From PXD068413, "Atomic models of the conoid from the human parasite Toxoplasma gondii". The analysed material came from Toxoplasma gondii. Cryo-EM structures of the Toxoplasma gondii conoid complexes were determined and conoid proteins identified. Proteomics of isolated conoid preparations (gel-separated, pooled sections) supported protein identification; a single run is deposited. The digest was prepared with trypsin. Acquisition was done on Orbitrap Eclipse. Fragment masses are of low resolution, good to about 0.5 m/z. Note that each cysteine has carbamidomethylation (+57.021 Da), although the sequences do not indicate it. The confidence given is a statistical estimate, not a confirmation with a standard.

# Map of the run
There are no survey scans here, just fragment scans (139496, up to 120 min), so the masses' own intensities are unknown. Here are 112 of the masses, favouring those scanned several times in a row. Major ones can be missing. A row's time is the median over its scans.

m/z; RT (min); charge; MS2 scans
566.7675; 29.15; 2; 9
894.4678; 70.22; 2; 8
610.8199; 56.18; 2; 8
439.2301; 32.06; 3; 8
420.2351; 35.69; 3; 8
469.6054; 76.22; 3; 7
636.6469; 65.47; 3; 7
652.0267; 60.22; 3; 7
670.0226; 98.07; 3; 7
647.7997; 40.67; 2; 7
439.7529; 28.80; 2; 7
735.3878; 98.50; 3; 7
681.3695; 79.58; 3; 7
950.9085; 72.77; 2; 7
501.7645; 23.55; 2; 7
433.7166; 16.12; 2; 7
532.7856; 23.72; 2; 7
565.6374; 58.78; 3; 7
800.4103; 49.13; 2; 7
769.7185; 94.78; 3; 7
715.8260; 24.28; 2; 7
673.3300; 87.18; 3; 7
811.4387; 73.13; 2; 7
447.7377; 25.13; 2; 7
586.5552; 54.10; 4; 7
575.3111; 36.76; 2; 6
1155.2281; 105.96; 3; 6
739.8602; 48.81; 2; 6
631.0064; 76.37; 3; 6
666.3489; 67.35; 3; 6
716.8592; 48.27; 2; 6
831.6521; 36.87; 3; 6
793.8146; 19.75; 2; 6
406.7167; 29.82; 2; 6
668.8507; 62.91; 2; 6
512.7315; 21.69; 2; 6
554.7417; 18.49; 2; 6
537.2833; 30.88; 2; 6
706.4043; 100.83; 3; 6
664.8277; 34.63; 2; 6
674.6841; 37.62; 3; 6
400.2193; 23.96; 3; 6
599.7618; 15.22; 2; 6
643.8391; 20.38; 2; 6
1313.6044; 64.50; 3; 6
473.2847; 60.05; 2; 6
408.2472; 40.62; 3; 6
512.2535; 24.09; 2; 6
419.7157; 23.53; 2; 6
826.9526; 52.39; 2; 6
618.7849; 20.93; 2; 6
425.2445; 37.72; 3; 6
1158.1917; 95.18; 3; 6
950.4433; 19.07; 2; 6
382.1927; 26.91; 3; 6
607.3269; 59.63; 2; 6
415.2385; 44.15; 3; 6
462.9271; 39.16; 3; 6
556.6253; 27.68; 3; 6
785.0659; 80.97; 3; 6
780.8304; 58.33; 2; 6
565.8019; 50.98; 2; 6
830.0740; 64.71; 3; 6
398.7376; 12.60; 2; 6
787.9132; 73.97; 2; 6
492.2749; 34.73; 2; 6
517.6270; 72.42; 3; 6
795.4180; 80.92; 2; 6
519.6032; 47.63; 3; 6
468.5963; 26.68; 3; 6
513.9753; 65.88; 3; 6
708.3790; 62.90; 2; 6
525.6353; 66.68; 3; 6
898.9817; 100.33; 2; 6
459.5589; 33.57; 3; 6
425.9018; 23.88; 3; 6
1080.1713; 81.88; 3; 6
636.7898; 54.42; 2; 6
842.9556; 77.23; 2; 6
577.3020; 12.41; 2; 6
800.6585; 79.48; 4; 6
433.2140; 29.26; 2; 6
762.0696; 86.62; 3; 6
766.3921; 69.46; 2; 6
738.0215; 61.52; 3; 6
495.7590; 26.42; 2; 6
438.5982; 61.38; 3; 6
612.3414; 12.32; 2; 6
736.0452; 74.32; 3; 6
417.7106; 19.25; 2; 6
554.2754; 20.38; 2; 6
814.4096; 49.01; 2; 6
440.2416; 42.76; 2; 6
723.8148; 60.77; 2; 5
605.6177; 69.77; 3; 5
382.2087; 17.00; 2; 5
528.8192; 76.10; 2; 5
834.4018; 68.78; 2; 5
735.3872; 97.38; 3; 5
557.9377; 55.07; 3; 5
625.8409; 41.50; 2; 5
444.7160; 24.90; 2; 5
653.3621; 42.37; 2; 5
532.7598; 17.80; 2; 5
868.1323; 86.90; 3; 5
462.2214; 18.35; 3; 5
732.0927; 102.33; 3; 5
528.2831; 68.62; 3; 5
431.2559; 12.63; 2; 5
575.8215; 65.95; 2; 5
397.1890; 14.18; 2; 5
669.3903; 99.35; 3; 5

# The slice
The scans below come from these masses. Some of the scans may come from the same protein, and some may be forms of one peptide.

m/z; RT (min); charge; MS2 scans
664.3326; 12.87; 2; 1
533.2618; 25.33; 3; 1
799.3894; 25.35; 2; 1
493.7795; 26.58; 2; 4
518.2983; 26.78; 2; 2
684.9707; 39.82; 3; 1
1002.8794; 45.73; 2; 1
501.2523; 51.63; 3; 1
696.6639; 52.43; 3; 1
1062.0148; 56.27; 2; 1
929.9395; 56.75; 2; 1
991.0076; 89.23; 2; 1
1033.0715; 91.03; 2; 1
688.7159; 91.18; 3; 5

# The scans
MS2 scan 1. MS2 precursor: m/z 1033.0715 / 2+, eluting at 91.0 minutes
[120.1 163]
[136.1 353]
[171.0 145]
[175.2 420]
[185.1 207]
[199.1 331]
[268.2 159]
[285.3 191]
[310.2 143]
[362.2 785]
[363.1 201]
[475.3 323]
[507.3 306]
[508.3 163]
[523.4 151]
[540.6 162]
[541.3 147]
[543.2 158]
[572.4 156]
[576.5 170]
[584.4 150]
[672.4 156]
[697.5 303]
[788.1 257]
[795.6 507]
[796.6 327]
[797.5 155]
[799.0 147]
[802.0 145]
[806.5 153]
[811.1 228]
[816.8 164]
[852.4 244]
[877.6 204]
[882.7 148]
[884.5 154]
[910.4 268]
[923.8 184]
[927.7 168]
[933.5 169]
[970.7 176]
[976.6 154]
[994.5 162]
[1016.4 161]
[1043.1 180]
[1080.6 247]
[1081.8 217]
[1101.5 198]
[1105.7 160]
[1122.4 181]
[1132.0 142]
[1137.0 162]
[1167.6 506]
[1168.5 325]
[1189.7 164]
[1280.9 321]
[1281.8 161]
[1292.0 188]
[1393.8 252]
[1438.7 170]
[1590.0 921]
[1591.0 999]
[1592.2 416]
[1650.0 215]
Peak labels: 175.2 y1 +R | 507.3 y4 +GFK | 910.4 y7 +QCD | 1080.6 y9 +GI | 1167.6 y10 +S | 584.4 y10(2+) | 1280.9 y11 +L | 1393.8 y12 +L | 697.5 y12(2+) | 1590.0 y14 +PV | 795.6 y14(2+) | 933.5 y16(2+) +YL | 199.1 b2 +VV | 362.2 b3 +Y | 475.3 b4 +L | 572.4 b5 +P | 285.3 y2-18 | 120.1 Imm-F | 136.1 Imm-Y | 363.1 b3 13C | 1168.5 y10 13C | 1281.8 y11 13C | 1591.0 y14 13C
Assignment: VVYLPVLLSGIQCDGFKR with an M+1 precursor 0.99

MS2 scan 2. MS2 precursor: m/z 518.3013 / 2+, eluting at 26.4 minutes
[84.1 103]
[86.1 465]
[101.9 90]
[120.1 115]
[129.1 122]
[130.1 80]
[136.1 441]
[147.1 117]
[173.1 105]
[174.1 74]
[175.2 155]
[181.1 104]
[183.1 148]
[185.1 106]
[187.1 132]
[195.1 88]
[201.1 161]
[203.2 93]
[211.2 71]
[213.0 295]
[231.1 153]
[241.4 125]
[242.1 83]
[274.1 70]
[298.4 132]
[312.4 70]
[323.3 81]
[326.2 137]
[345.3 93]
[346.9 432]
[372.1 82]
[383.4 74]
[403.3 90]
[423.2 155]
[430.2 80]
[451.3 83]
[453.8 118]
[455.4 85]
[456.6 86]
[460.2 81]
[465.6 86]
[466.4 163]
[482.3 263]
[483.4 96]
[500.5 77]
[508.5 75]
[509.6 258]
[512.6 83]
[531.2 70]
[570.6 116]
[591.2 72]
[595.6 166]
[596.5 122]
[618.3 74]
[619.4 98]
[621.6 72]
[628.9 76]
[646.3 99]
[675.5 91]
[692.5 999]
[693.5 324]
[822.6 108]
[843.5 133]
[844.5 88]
Peak labels: 175.2 y1 +R | 345.3 y3 +AV | 482.3 y4 +H | 595.6 y5 +L | 298.4 y5(2+) | 692.5 y6 +P | 346.9 y6(2+) | 403.3 y7(2+) +L | 453.8 y8(2+) +T | 231.1 b2 +ET | 213.0 b2-18 | 326.2 b3-18 | 423.2 b4-18 | 843.5 b8-18 | 203.2 a2 | 509.6 precursor-18(2+) | 86.1 Imm-L/I | 483.4 y4 13C | 693.5 y6 13C | 844.5 b8-18 13C
Assignment: ETLPLHAVR 0.99

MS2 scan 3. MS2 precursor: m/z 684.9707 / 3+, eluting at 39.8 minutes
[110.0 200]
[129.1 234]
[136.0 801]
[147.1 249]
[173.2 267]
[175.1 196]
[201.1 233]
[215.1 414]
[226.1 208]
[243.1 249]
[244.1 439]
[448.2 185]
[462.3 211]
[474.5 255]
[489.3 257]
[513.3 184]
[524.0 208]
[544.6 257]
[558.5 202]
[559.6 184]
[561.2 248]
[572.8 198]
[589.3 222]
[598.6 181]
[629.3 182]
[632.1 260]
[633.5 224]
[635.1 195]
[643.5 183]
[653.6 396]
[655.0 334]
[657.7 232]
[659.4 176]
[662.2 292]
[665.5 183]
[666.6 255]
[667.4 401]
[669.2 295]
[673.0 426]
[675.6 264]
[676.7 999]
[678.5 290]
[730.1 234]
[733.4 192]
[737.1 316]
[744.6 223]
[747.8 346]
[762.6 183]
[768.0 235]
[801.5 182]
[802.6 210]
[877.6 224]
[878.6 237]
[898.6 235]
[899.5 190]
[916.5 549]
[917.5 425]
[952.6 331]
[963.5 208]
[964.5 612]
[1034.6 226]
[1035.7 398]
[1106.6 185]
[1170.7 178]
Peak labels: 147.1 y1 +K | 244.1 y2 +P | 643.5 y5 +VYH | 744.6 y6 +T | 801.5 y7 +G | 916.5 y8 +N[+0.9840] | 675.6 y12(2+) | 877.6 y15(2+) +CDE | 243.1 b2 +IE | 655.0 b12(2+) | 129.1 y1-18 | 898.6 y8-18 | 215.1 a2 | 226.1 y2-18 or b2-17 | 110.0 Imm-H | 136.0 Imm-Y
Assignment: IEGCDEYGNVN[+0.9840]GTVYHPK 0.90

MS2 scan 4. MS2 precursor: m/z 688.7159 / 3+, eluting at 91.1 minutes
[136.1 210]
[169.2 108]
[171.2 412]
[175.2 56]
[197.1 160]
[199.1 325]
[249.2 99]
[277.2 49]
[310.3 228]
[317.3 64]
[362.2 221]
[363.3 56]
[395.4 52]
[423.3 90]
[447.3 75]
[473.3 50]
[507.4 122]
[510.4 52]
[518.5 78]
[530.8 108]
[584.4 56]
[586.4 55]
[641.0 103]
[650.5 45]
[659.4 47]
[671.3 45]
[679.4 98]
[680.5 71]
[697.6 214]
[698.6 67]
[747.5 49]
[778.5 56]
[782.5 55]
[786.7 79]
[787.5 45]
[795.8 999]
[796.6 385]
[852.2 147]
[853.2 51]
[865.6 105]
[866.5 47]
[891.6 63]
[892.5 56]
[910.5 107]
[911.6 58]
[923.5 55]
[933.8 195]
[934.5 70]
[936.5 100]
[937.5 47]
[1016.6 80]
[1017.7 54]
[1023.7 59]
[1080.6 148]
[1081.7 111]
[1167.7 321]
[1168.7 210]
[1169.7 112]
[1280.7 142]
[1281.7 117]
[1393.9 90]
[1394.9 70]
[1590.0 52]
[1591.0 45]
Peak labels: 175.2 y1 +R | 507.4 y4 +GFK | 782.5 y6 +CD | 910.5 y7 +Q | 1080.6 y9 +GI | 1167.7 y10 +S | 584.4 y10(2+) | 1280.7 y11 +L | 641.0 y11(2+) | 1393.9 y12 +L | 697.6 y12(2+) | 1590.0 y14 +PV | 795.8 y14(2+) | 530.8 y14(3+) | 852.2 y15(2+) +L | 933.8 y16(2+) +Y | 199.1 b2 +VV | 362.2 b3 +Y | 936.5 b17-18(2+) | 171.2 a2 | 447.3 a4 | 136.1 Imm-Y | 363.3 b3 13C | 911.6 y7 13C | 1081.7 y9 13C | 1168.7 y10 13C | 1281.7 y11 13C | 1394.9 y12 13C | 1591.0 y14 13C
Assignment: VVYLPVLLSGIQCDGFKR 0.99

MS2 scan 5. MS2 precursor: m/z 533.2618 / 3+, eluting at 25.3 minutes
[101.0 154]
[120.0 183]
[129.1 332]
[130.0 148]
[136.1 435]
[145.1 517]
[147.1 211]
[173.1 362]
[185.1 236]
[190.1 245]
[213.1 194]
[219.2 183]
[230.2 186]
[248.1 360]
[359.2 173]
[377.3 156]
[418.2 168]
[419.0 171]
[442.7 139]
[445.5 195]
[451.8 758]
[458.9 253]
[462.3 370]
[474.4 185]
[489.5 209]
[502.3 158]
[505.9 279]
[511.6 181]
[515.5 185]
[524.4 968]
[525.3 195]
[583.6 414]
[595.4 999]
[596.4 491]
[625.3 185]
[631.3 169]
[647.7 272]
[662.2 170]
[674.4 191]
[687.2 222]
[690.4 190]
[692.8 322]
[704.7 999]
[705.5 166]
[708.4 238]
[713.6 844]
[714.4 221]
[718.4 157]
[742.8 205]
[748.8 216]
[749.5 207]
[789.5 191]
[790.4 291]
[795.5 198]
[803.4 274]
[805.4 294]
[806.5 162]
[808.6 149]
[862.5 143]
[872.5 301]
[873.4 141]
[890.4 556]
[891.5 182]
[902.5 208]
Peak labels: 147.1 y1 +K | 248.1 y2 +T | 377.3 y3 +E | 524.4 y4 +F | 595.4 y5 +A | 708.4 y6 +I | 795.5 y7 +S | 713.6 y12(2+) | 173.1 b2 +TA | 674.4 b6 | 803.4 b7 +E | 890.4 b8 +S | 502.3 b9(2+) +I | 129.1 y1-18 | 230.2 y2-18 | 690.4 y6-18 | 145.1 a2 | 120.0 Imm-F | 525.3 y4 13C | 596.4 y5 13C | 891.5 b8 13C
Assignment: TASREEESIAFETK 0.99

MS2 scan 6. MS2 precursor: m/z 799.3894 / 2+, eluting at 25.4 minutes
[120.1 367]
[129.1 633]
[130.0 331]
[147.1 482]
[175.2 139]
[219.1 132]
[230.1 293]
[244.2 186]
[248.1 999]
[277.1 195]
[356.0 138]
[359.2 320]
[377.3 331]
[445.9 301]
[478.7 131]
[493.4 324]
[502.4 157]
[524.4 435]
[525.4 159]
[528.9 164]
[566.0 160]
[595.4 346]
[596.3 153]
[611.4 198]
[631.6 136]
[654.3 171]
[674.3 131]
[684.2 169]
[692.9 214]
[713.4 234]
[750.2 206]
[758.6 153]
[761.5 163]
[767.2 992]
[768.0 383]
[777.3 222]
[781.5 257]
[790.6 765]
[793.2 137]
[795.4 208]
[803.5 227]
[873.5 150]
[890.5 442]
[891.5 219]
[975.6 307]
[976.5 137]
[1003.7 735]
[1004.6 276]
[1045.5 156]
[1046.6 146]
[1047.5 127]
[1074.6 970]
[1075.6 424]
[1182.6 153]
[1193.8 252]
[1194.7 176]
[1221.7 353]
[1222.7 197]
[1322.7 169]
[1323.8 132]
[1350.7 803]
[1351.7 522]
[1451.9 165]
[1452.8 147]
Same neutral mass as scan 5, at another charge and at about the same time. Recurring here: that scan's b9(2+), y1, y2, y3, y4, y5, y7 and y12(2+).
Peak labels: 147.1 y1 +K | 248.1 y2 +T | 377.3 y3 +E | 524.4 y4 +F | 595.4 y5 +A | 795.4 y7 +SI | 1182.6 y10 +EEE | 713.4 y12(2+) +SR | 674.3 b6 | 803.5 b7 +E | 890.5 b8 +S | 445.9 b8(2+) | 1003.7 b9 +I | 502.4 b9(2+) | 1074.6 b10 +A | 1221.7 b11 +F | 611.4 b11(2+) | 1350.7 b12 +E | 1451.9 b13 +T | 230.1 y2-18 | 1322.7 a12 | 790.6 precursor-18(2+) | 120.1 Imm-F | 525.4 y4 13C | 596.3 y5 13C | 891.5 b8 13C | 1004.6 b9 13C | 1075.6 b10 13C | 1222.7 b11 13C | 1351.7 b12 13C | 1452.8 b13 13C
Assignment: TASREEESIAFETK 0.99

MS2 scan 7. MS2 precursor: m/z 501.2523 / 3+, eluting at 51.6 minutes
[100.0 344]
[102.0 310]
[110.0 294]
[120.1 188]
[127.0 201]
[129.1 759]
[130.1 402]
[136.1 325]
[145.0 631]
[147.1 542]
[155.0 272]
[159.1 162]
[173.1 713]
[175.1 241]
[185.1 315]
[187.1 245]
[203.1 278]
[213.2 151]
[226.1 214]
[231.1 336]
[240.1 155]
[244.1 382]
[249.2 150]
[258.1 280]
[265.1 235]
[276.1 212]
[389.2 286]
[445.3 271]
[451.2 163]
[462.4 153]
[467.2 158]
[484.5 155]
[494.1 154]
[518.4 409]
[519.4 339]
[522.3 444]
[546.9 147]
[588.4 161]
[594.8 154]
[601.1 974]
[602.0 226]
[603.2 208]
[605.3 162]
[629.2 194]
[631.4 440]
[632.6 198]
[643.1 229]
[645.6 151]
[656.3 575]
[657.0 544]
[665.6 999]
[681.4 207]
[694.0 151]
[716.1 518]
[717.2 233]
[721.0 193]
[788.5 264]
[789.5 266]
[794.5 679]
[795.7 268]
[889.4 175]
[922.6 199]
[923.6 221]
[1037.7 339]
Peak labels: 147.1 y1 +K | 276.1 y2 +E | 389.2 y3 +L | 518.4 y4 +E | 631.4 y5 +L | 794.5 y6 +Y | 922.6 y7 +K | 1037.7 y8 +D | 601.1 y9(2+) +Y | 665.6 y10(2+) +E | 716.1 y11(2+) +T | 173.1 b2 +AT | 129.1 y1-18 | 258.1 y2-18 | 155.0 b2-18 | 145.0 a2 | 136.1 Imm-Y | 632.6 y5 13C | 795.7 y6 13C
Assignment: ATEYDKYLELEK 0.99

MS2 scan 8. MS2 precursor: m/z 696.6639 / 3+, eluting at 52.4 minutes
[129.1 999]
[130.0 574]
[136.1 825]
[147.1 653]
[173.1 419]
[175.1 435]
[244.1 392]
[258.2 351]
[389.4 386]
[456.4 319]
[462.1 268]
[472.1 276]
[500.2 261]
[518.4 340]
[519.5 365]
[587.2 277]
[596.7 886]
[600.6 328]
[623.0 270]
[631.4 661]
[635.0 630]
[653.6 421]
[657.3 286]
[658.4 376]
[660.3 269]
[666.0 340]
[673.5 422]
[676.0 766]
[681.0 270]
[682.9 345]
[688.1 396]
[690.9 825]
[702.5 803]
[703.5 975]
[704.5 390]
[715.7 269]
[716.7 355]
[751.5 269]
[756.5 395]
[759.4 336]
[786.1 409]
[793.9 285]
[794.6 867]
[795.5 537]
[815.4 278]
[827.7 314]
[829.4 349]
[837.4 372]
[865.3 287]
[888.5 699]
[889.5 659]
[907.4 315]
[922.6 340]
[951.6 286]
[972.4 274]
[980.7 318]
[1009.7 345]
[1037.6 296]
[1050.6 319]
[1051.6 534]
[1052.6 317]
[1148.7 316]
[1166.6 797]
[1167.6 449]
Against scan 7, this peptide measures about 586.23 Da heavier. Shared peaks include scan 7's y1, y3, y4, y5, y6, y7, y8 and y11(2+). Moved by the same mass: that scan's b2 to 759.4 (b7 here).
Peak labels: 147.1 y1 +K | 389.4 y3 +LE | 518.4 y4 +E | 631.4 y5 +L | 794.6 y6 +Y | 922.6 y7 +K | 462.1 y7(2+) | 1037.6 y8 +D | 519.5 y8(2+) | 715.7 y11(2+) +TEY | 751.5 y12(2+) +A | 829.4 y13(2+) +R | 596.7 y14(3+) +E | 951.6 y15(2+) +D | 635.0 y15(3+) | 587.2 b5 | 658.4 b6 +A | 759.4 b7 +T | 888.5 b8 +E | 1051.6 b9 +Y | 1166.6 b10 +D | 786.1 b13(2+) +KYL | 907.4 b15(2+) +EL | 500.2 y4-18 | 690.9 precursor-18(3+) | 136.1 Imm-Y | 795.5 y6 13C | 1052.6 b9 13C | 1167.6 b10 13C
Assignment: ADDERATEYDKYLELEK 0.99

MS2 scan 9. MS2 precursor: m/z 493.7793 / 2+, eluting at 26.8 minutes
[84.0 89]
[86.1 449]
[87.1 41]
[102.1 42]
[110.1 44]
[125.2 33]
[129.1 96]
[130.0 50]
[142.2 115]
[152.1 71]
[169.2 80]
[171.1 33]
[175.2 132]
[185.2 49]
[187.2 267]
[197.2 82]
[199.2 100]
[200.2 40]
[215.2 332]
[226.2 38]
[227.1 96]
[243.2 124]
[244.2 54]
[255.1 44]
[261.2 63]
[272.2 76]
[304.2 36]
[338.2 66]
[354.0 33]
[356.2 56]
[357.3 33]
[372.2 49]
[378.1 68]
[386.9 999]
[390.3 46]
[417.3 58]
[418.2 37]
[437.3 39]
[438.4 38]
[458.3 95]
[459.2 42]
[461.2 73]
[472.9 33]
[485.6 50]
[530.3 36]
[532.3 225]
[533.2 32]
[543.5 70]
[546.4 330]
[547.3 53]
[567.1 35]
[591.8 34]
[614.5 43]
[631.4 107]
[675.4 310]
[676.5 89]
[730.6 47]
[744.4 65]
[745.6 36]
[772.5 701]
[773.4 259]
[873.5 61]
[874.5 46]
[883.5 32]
Peak labels: 261.2 y2 +NK | 390.3 y3 +E | 461.2 y4 +A | 532.3 y5 +A | 631.4 y6 +V | 744.4 y7 +L | 243.2 b2 +EL | 356.2 b3 +L | 129.1 y1-18 | 372.2 y3-18 | 338.2 b3-18 | 437.3 b4-18 | 102.1 a1 | 215.2 a2 | 86.1 Imm-L/I | 533.2 y5 13C | 745.6 y7 13C
Assignment: ELLVAAENK 0.95

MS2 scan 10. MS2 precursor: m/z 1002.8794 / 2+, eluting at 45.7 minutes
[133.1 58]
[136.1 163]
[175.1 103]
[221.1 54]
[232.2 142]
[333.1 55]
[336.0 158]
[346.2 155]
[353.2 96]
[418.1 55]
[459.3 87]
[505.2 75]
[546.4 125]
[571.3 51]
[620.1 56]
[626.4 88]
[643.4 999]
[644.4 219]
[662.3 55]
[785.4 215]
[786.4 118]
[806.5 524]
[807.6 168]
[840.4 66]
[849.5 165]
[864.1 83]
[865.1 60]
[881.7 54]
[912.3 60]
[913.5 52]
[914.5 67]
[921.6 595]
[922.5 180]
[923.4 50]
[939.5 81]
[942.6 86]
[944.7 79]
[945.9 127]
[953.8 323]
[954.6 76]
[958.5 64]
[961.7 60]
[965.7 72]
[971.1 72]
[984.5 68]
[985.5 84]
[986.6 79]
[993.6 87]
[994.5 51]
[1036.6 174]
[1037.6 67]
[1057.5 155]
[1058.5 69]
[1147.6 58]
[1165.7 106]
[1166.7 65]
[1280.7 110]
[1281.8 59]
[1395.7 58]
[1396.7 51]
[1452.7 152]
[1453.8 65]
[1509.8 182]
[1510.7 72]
Peak labels: 175.1 y1 +R | 232.2 y2 +G | 346.2 y3 +N | 459.3 y4 +L | 546.4 y5 +S | 643.4 y6 +P | 806.5 y7 +Y | 1036.6 y9 +DD | 1165.7 y10 +E | 1280.7 y11 +D | 1395.7 y12 +D | 1452.7 y13 +G | 1509.8 y14 +G | 221.1 b2 +YG | 336.0 b3 +D | 840.4 b8 | 626.4 y6-17 | 1147.6 y10-18 | 921.6 y8 or y17(2+) | 644.4 y6 13C | 807.6 y7 13C | 1037.6 y9 13C | 1166.7 y10 13C | 1281.8 y11 13C | 1396.7 y12 13C | 1453.8 y13 13C | 1510.7 y14 13C
Assignment: YGDCGGDDEDDYPSLNGR 0.99

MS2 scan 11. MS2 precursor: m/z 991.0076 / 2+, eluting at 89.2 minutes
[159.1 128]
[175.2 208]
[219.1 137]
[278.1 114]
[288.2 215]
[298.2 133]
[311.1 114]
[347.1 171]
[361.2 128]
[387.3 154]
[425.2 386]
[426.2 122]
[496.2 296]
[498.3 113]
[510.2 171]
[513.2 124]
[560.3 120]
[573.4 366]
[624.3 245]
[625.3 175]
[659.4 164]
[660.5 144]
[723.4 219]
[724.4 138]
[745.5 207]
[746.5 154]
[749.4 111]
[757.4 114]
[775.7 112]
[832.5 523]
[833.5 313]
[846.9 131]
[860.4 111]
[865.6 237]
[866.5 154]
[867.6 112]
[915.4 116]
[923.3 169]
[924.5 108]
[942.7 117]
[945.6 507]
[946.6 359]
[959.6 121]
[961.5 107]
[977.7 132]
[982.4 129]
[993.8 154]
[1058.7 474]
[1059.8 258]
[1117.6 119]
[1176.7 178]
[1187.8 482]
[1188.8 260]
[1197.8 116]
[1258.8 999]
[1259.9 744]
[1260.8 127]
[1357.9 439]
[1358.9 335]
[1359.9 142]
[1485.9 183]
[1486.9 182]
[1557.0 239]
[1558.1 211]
Peak labels: 175.2 y1 +R | 288.2 y2 +L | 387.3 y3 +V | 573.4 y5 +SV | 745.5 y7 +GD | 832.5 y8 +S | 945.6 y9 +L | 1058.7 y10 +I | 1187.8 y11 +E | 1258.8 y12 +A | 1357.9 y13 +V | 1485.9 y14 +Q | 1557.0 y15 +A | 278.1 b2 +NY | 425.2 b3 +M[+15.9949] | 496.2 b4 +A | 624.3 b5 +Q | 723.4 b6 +V | 982.4 precursor-18(2+) | 426.2 b3 13C | 833.5 y8 13C | 946.6 y9 13C | 1059.8 y10 13C | 1188.8 y11 13C | 1259.9 y12 13C | 1358.9 y13 13C | 1486.9 y14 13C | 1558.1 y15 13C
Assignment: NYM[+15.9949]AQVAEILSGDSVVLR 0.99

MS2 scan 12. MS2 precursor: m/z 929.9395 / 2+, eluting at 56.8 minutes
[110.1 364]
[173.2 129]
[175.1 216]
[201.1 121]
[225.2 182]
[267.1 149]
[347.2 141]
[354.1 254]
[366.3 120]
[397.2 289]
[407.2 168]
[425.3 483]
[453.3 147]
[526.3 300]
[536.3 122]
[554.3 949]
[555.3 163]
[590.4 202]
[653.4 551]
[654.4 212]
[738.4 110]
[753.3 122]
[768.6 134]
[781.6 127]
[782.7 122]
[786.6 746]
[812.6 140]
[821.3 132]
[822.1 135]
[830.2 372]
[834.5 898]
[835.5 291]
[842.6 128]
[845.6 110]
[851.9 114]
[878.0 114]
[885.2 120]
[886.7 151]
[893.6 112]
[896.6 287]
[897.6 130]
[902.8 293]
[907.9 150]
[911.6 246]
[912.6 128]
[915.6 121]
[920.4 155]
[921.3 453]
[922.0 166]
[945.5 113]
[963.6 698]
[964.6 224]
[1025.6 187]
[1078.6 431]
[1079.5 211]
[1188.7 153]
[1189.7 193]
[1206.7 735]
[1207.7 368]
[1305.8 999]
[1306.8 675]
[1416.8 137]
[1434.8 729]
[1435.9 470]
Peak labels: 175.1 y1 +R | 347.2 y3 +TA | 590.4 y5 +GW | 834.5 y7 +PF | 963.6 y8 +E | 1078.6 y9 +D | 1206.7 y10 +Q | 1305.8 y11 +V | 1434.8 y12 +E | 786.6 y13(2+) +H | 830.2 y14(2+) +S | 886.7 y15(2+) +L | 201.1 b2 +SL | 425.3 b4 +SH | 554.3 b5 +E | 653.4 b6 +V | 781.6 b7 +Q | 896.6 b8 +D | 1025.6 b9 +E | 1188.7 y10-18 | 1189.7 y10-17 | 536.3 b5-18 | 173.2 a2 | 921.3 precursor-18(2+) | 110.1 Imm-H | 555.3 b5 13C | 654.4 b6 13C | 835.5 y7 13C | 897.6 b8 13C | 964.6 y8 13C | 1079.5 y9 13C | 1207.7 y10 13C | 1306.8 y11 13C | 1435.9 y12 13C
Assignment: SLSHEVQDEPFGWTAR 0.99

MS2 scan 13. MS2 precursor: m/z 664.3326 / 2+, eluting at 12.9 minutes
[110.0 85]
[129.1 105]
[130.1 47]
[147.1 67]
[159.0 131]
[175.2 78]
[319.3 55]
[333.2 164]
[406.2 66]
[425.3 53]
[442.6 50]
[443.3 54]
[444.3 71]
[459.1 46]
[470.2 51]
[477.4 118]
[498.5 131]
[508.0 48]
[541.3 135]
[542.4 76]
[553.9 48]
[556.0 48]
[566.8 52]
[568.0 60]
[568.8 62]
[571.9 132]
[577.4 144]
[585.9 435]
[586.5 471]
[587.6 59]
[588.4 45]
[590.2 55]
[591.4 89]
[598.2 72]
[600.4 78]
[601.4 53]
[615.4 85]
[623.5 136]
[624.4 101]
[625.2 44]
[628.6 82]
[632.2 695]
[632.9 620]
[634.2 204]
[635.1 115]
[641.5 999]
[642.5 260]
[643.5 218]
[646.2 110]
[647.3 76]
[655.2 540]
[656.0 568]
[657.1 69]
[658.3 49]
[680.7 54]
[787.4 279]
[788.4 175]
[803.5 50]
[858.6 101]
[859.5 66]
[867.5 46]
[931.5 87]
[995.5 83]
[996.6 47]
Peak labels: 147.1 y1 +K | 787.4 y6 | 858.6 y7 +A | 571.9 y9(2+) +M[+15.9949]H | 600.4 y10(2+) +G | 470.2 b4 | 541.3 b5 +A | 867.5 b8 +PTQ | 129.1 y1-18 | 443.3 y3-18 | 444.3 y3-17 | 333.2 y2 or b3 | 498.5 y8(2+) or b9(2+) | 591.4 b10(2+) or y10-18(2+) | 995.5 y8 or b9 | 655.2 precursor-18(2+) | 110.0 Imm-H | 159.0 Imm-W | 788.4 y6 13C | 859.5 y7 13C
Assignment: KGM[+15.9949]HAPTQQWK 0.99

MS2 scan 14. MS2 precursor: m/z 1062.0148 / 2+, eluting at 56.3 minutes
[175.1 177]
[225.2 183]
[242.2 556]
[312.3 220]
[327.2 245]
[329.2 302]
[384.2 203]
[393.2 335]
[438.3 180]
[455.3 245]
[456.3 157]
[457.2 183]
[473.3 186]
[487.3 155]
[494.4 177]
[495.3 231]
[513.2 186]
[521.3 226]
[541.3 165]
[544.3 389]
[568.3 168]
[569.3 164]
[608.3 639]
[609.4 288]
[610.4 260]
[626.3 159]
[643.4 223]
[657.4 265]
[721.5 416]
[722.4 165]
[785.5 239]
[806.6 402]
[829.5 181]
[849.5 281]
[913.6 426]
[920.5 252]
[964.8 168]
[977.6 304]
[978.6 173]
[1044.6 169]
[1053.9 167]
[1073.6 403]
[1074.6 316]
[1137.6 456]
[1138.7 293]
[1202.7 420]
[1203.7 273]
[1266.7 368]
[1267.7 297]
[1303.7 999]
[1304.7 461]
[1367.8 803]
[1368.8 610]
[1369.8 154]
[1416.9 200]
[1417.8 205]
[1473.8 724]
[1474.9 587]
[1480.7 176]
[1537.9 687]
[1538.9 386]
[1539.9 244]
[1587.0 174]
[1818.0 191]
Peak labels: 175.1 y1 +R | 393.2 y3 +AM[+15.9949] | 521.3 y4 +Q | 608.3 y5 +S | 721.5 y6 +L | 849.5 y7 +Q | 920.5 y8 +A | 977.6 y9 +G | 1137.6 y10 +C | 1266.7 y11 +E | 1367.8 y12 +T | 1480.7 y13 +L | 1537.9 y14 +G | 242.2 b2 +IQ | 329.2 b3 +S | 473.3 b5 +GS | 643.4 b7 +LG | 225.2 b2-17 | 312.3 b3-17 | 455.3 b5-18 | 568.3 b6-18 | 626.3 b7-17 | 829.5 a9 | 609.4 y5 13C | 722.4 y6 13C | 978.6 y9 13C | 1138.7 y10 13C | 1267.7 y11 13C | 1368.8 y12 13C | 1538.9 y14 13C
Assignment: IQSGSLGLTECGAQLSQAM[+15.9949]R 0.99

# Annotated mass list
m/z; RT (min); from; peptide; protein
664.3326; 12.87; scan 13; KGM[+15.9949]HAPTQQWK; SND1
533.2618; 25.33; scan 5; TASREEESIAFETK; SND1
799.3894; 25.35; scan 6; TASREEESIAFETK; SND1
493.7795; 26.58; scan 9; ELLVAAENK; SND1
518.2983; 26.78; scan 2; ETLPLHAVR; SND1
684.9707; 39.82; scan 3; IEGCDEYGNVN[+0.9840]GTVYHPK; SND1
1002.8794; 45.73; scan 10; YGDCGGDDEDDYPSLNGR; SND1
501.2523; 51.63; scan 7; ATEYDKYLELEK; SND1
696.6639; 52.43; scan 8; ADDERATEYDKYLELEK; SND1
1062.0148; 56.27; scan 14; IQSGSLGLTECGAQLSQAM[+15.9949]R; SND1
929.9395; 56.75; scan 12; SLSHEVQDEPFGWTAR; SND1
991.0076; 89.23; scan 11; NYM[+15.9949]AQVAEILSGDSVVLR; SND1
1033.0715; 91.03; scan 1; VVYLPVLLSGIQCDGFKR with an M+1 precursor; SND1
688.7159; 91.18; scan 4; VVYLPVLLSGIQCDGFKR; SND1

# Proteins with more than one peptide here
- Scans 1, 2, 3, 4, 5, 6, 7, 8, 9, 10, 11, 12, 13 and 14: 12 peptides of Nuclease and tudor domain-containing protein (SND1, A0A125YS68). These scans cover residues 47-62, 204-221, 258-275, 290-309, 333-350, 375-388, 471-487, 494-504, 658-666, 793-801 and 920-937 of its 941 residues.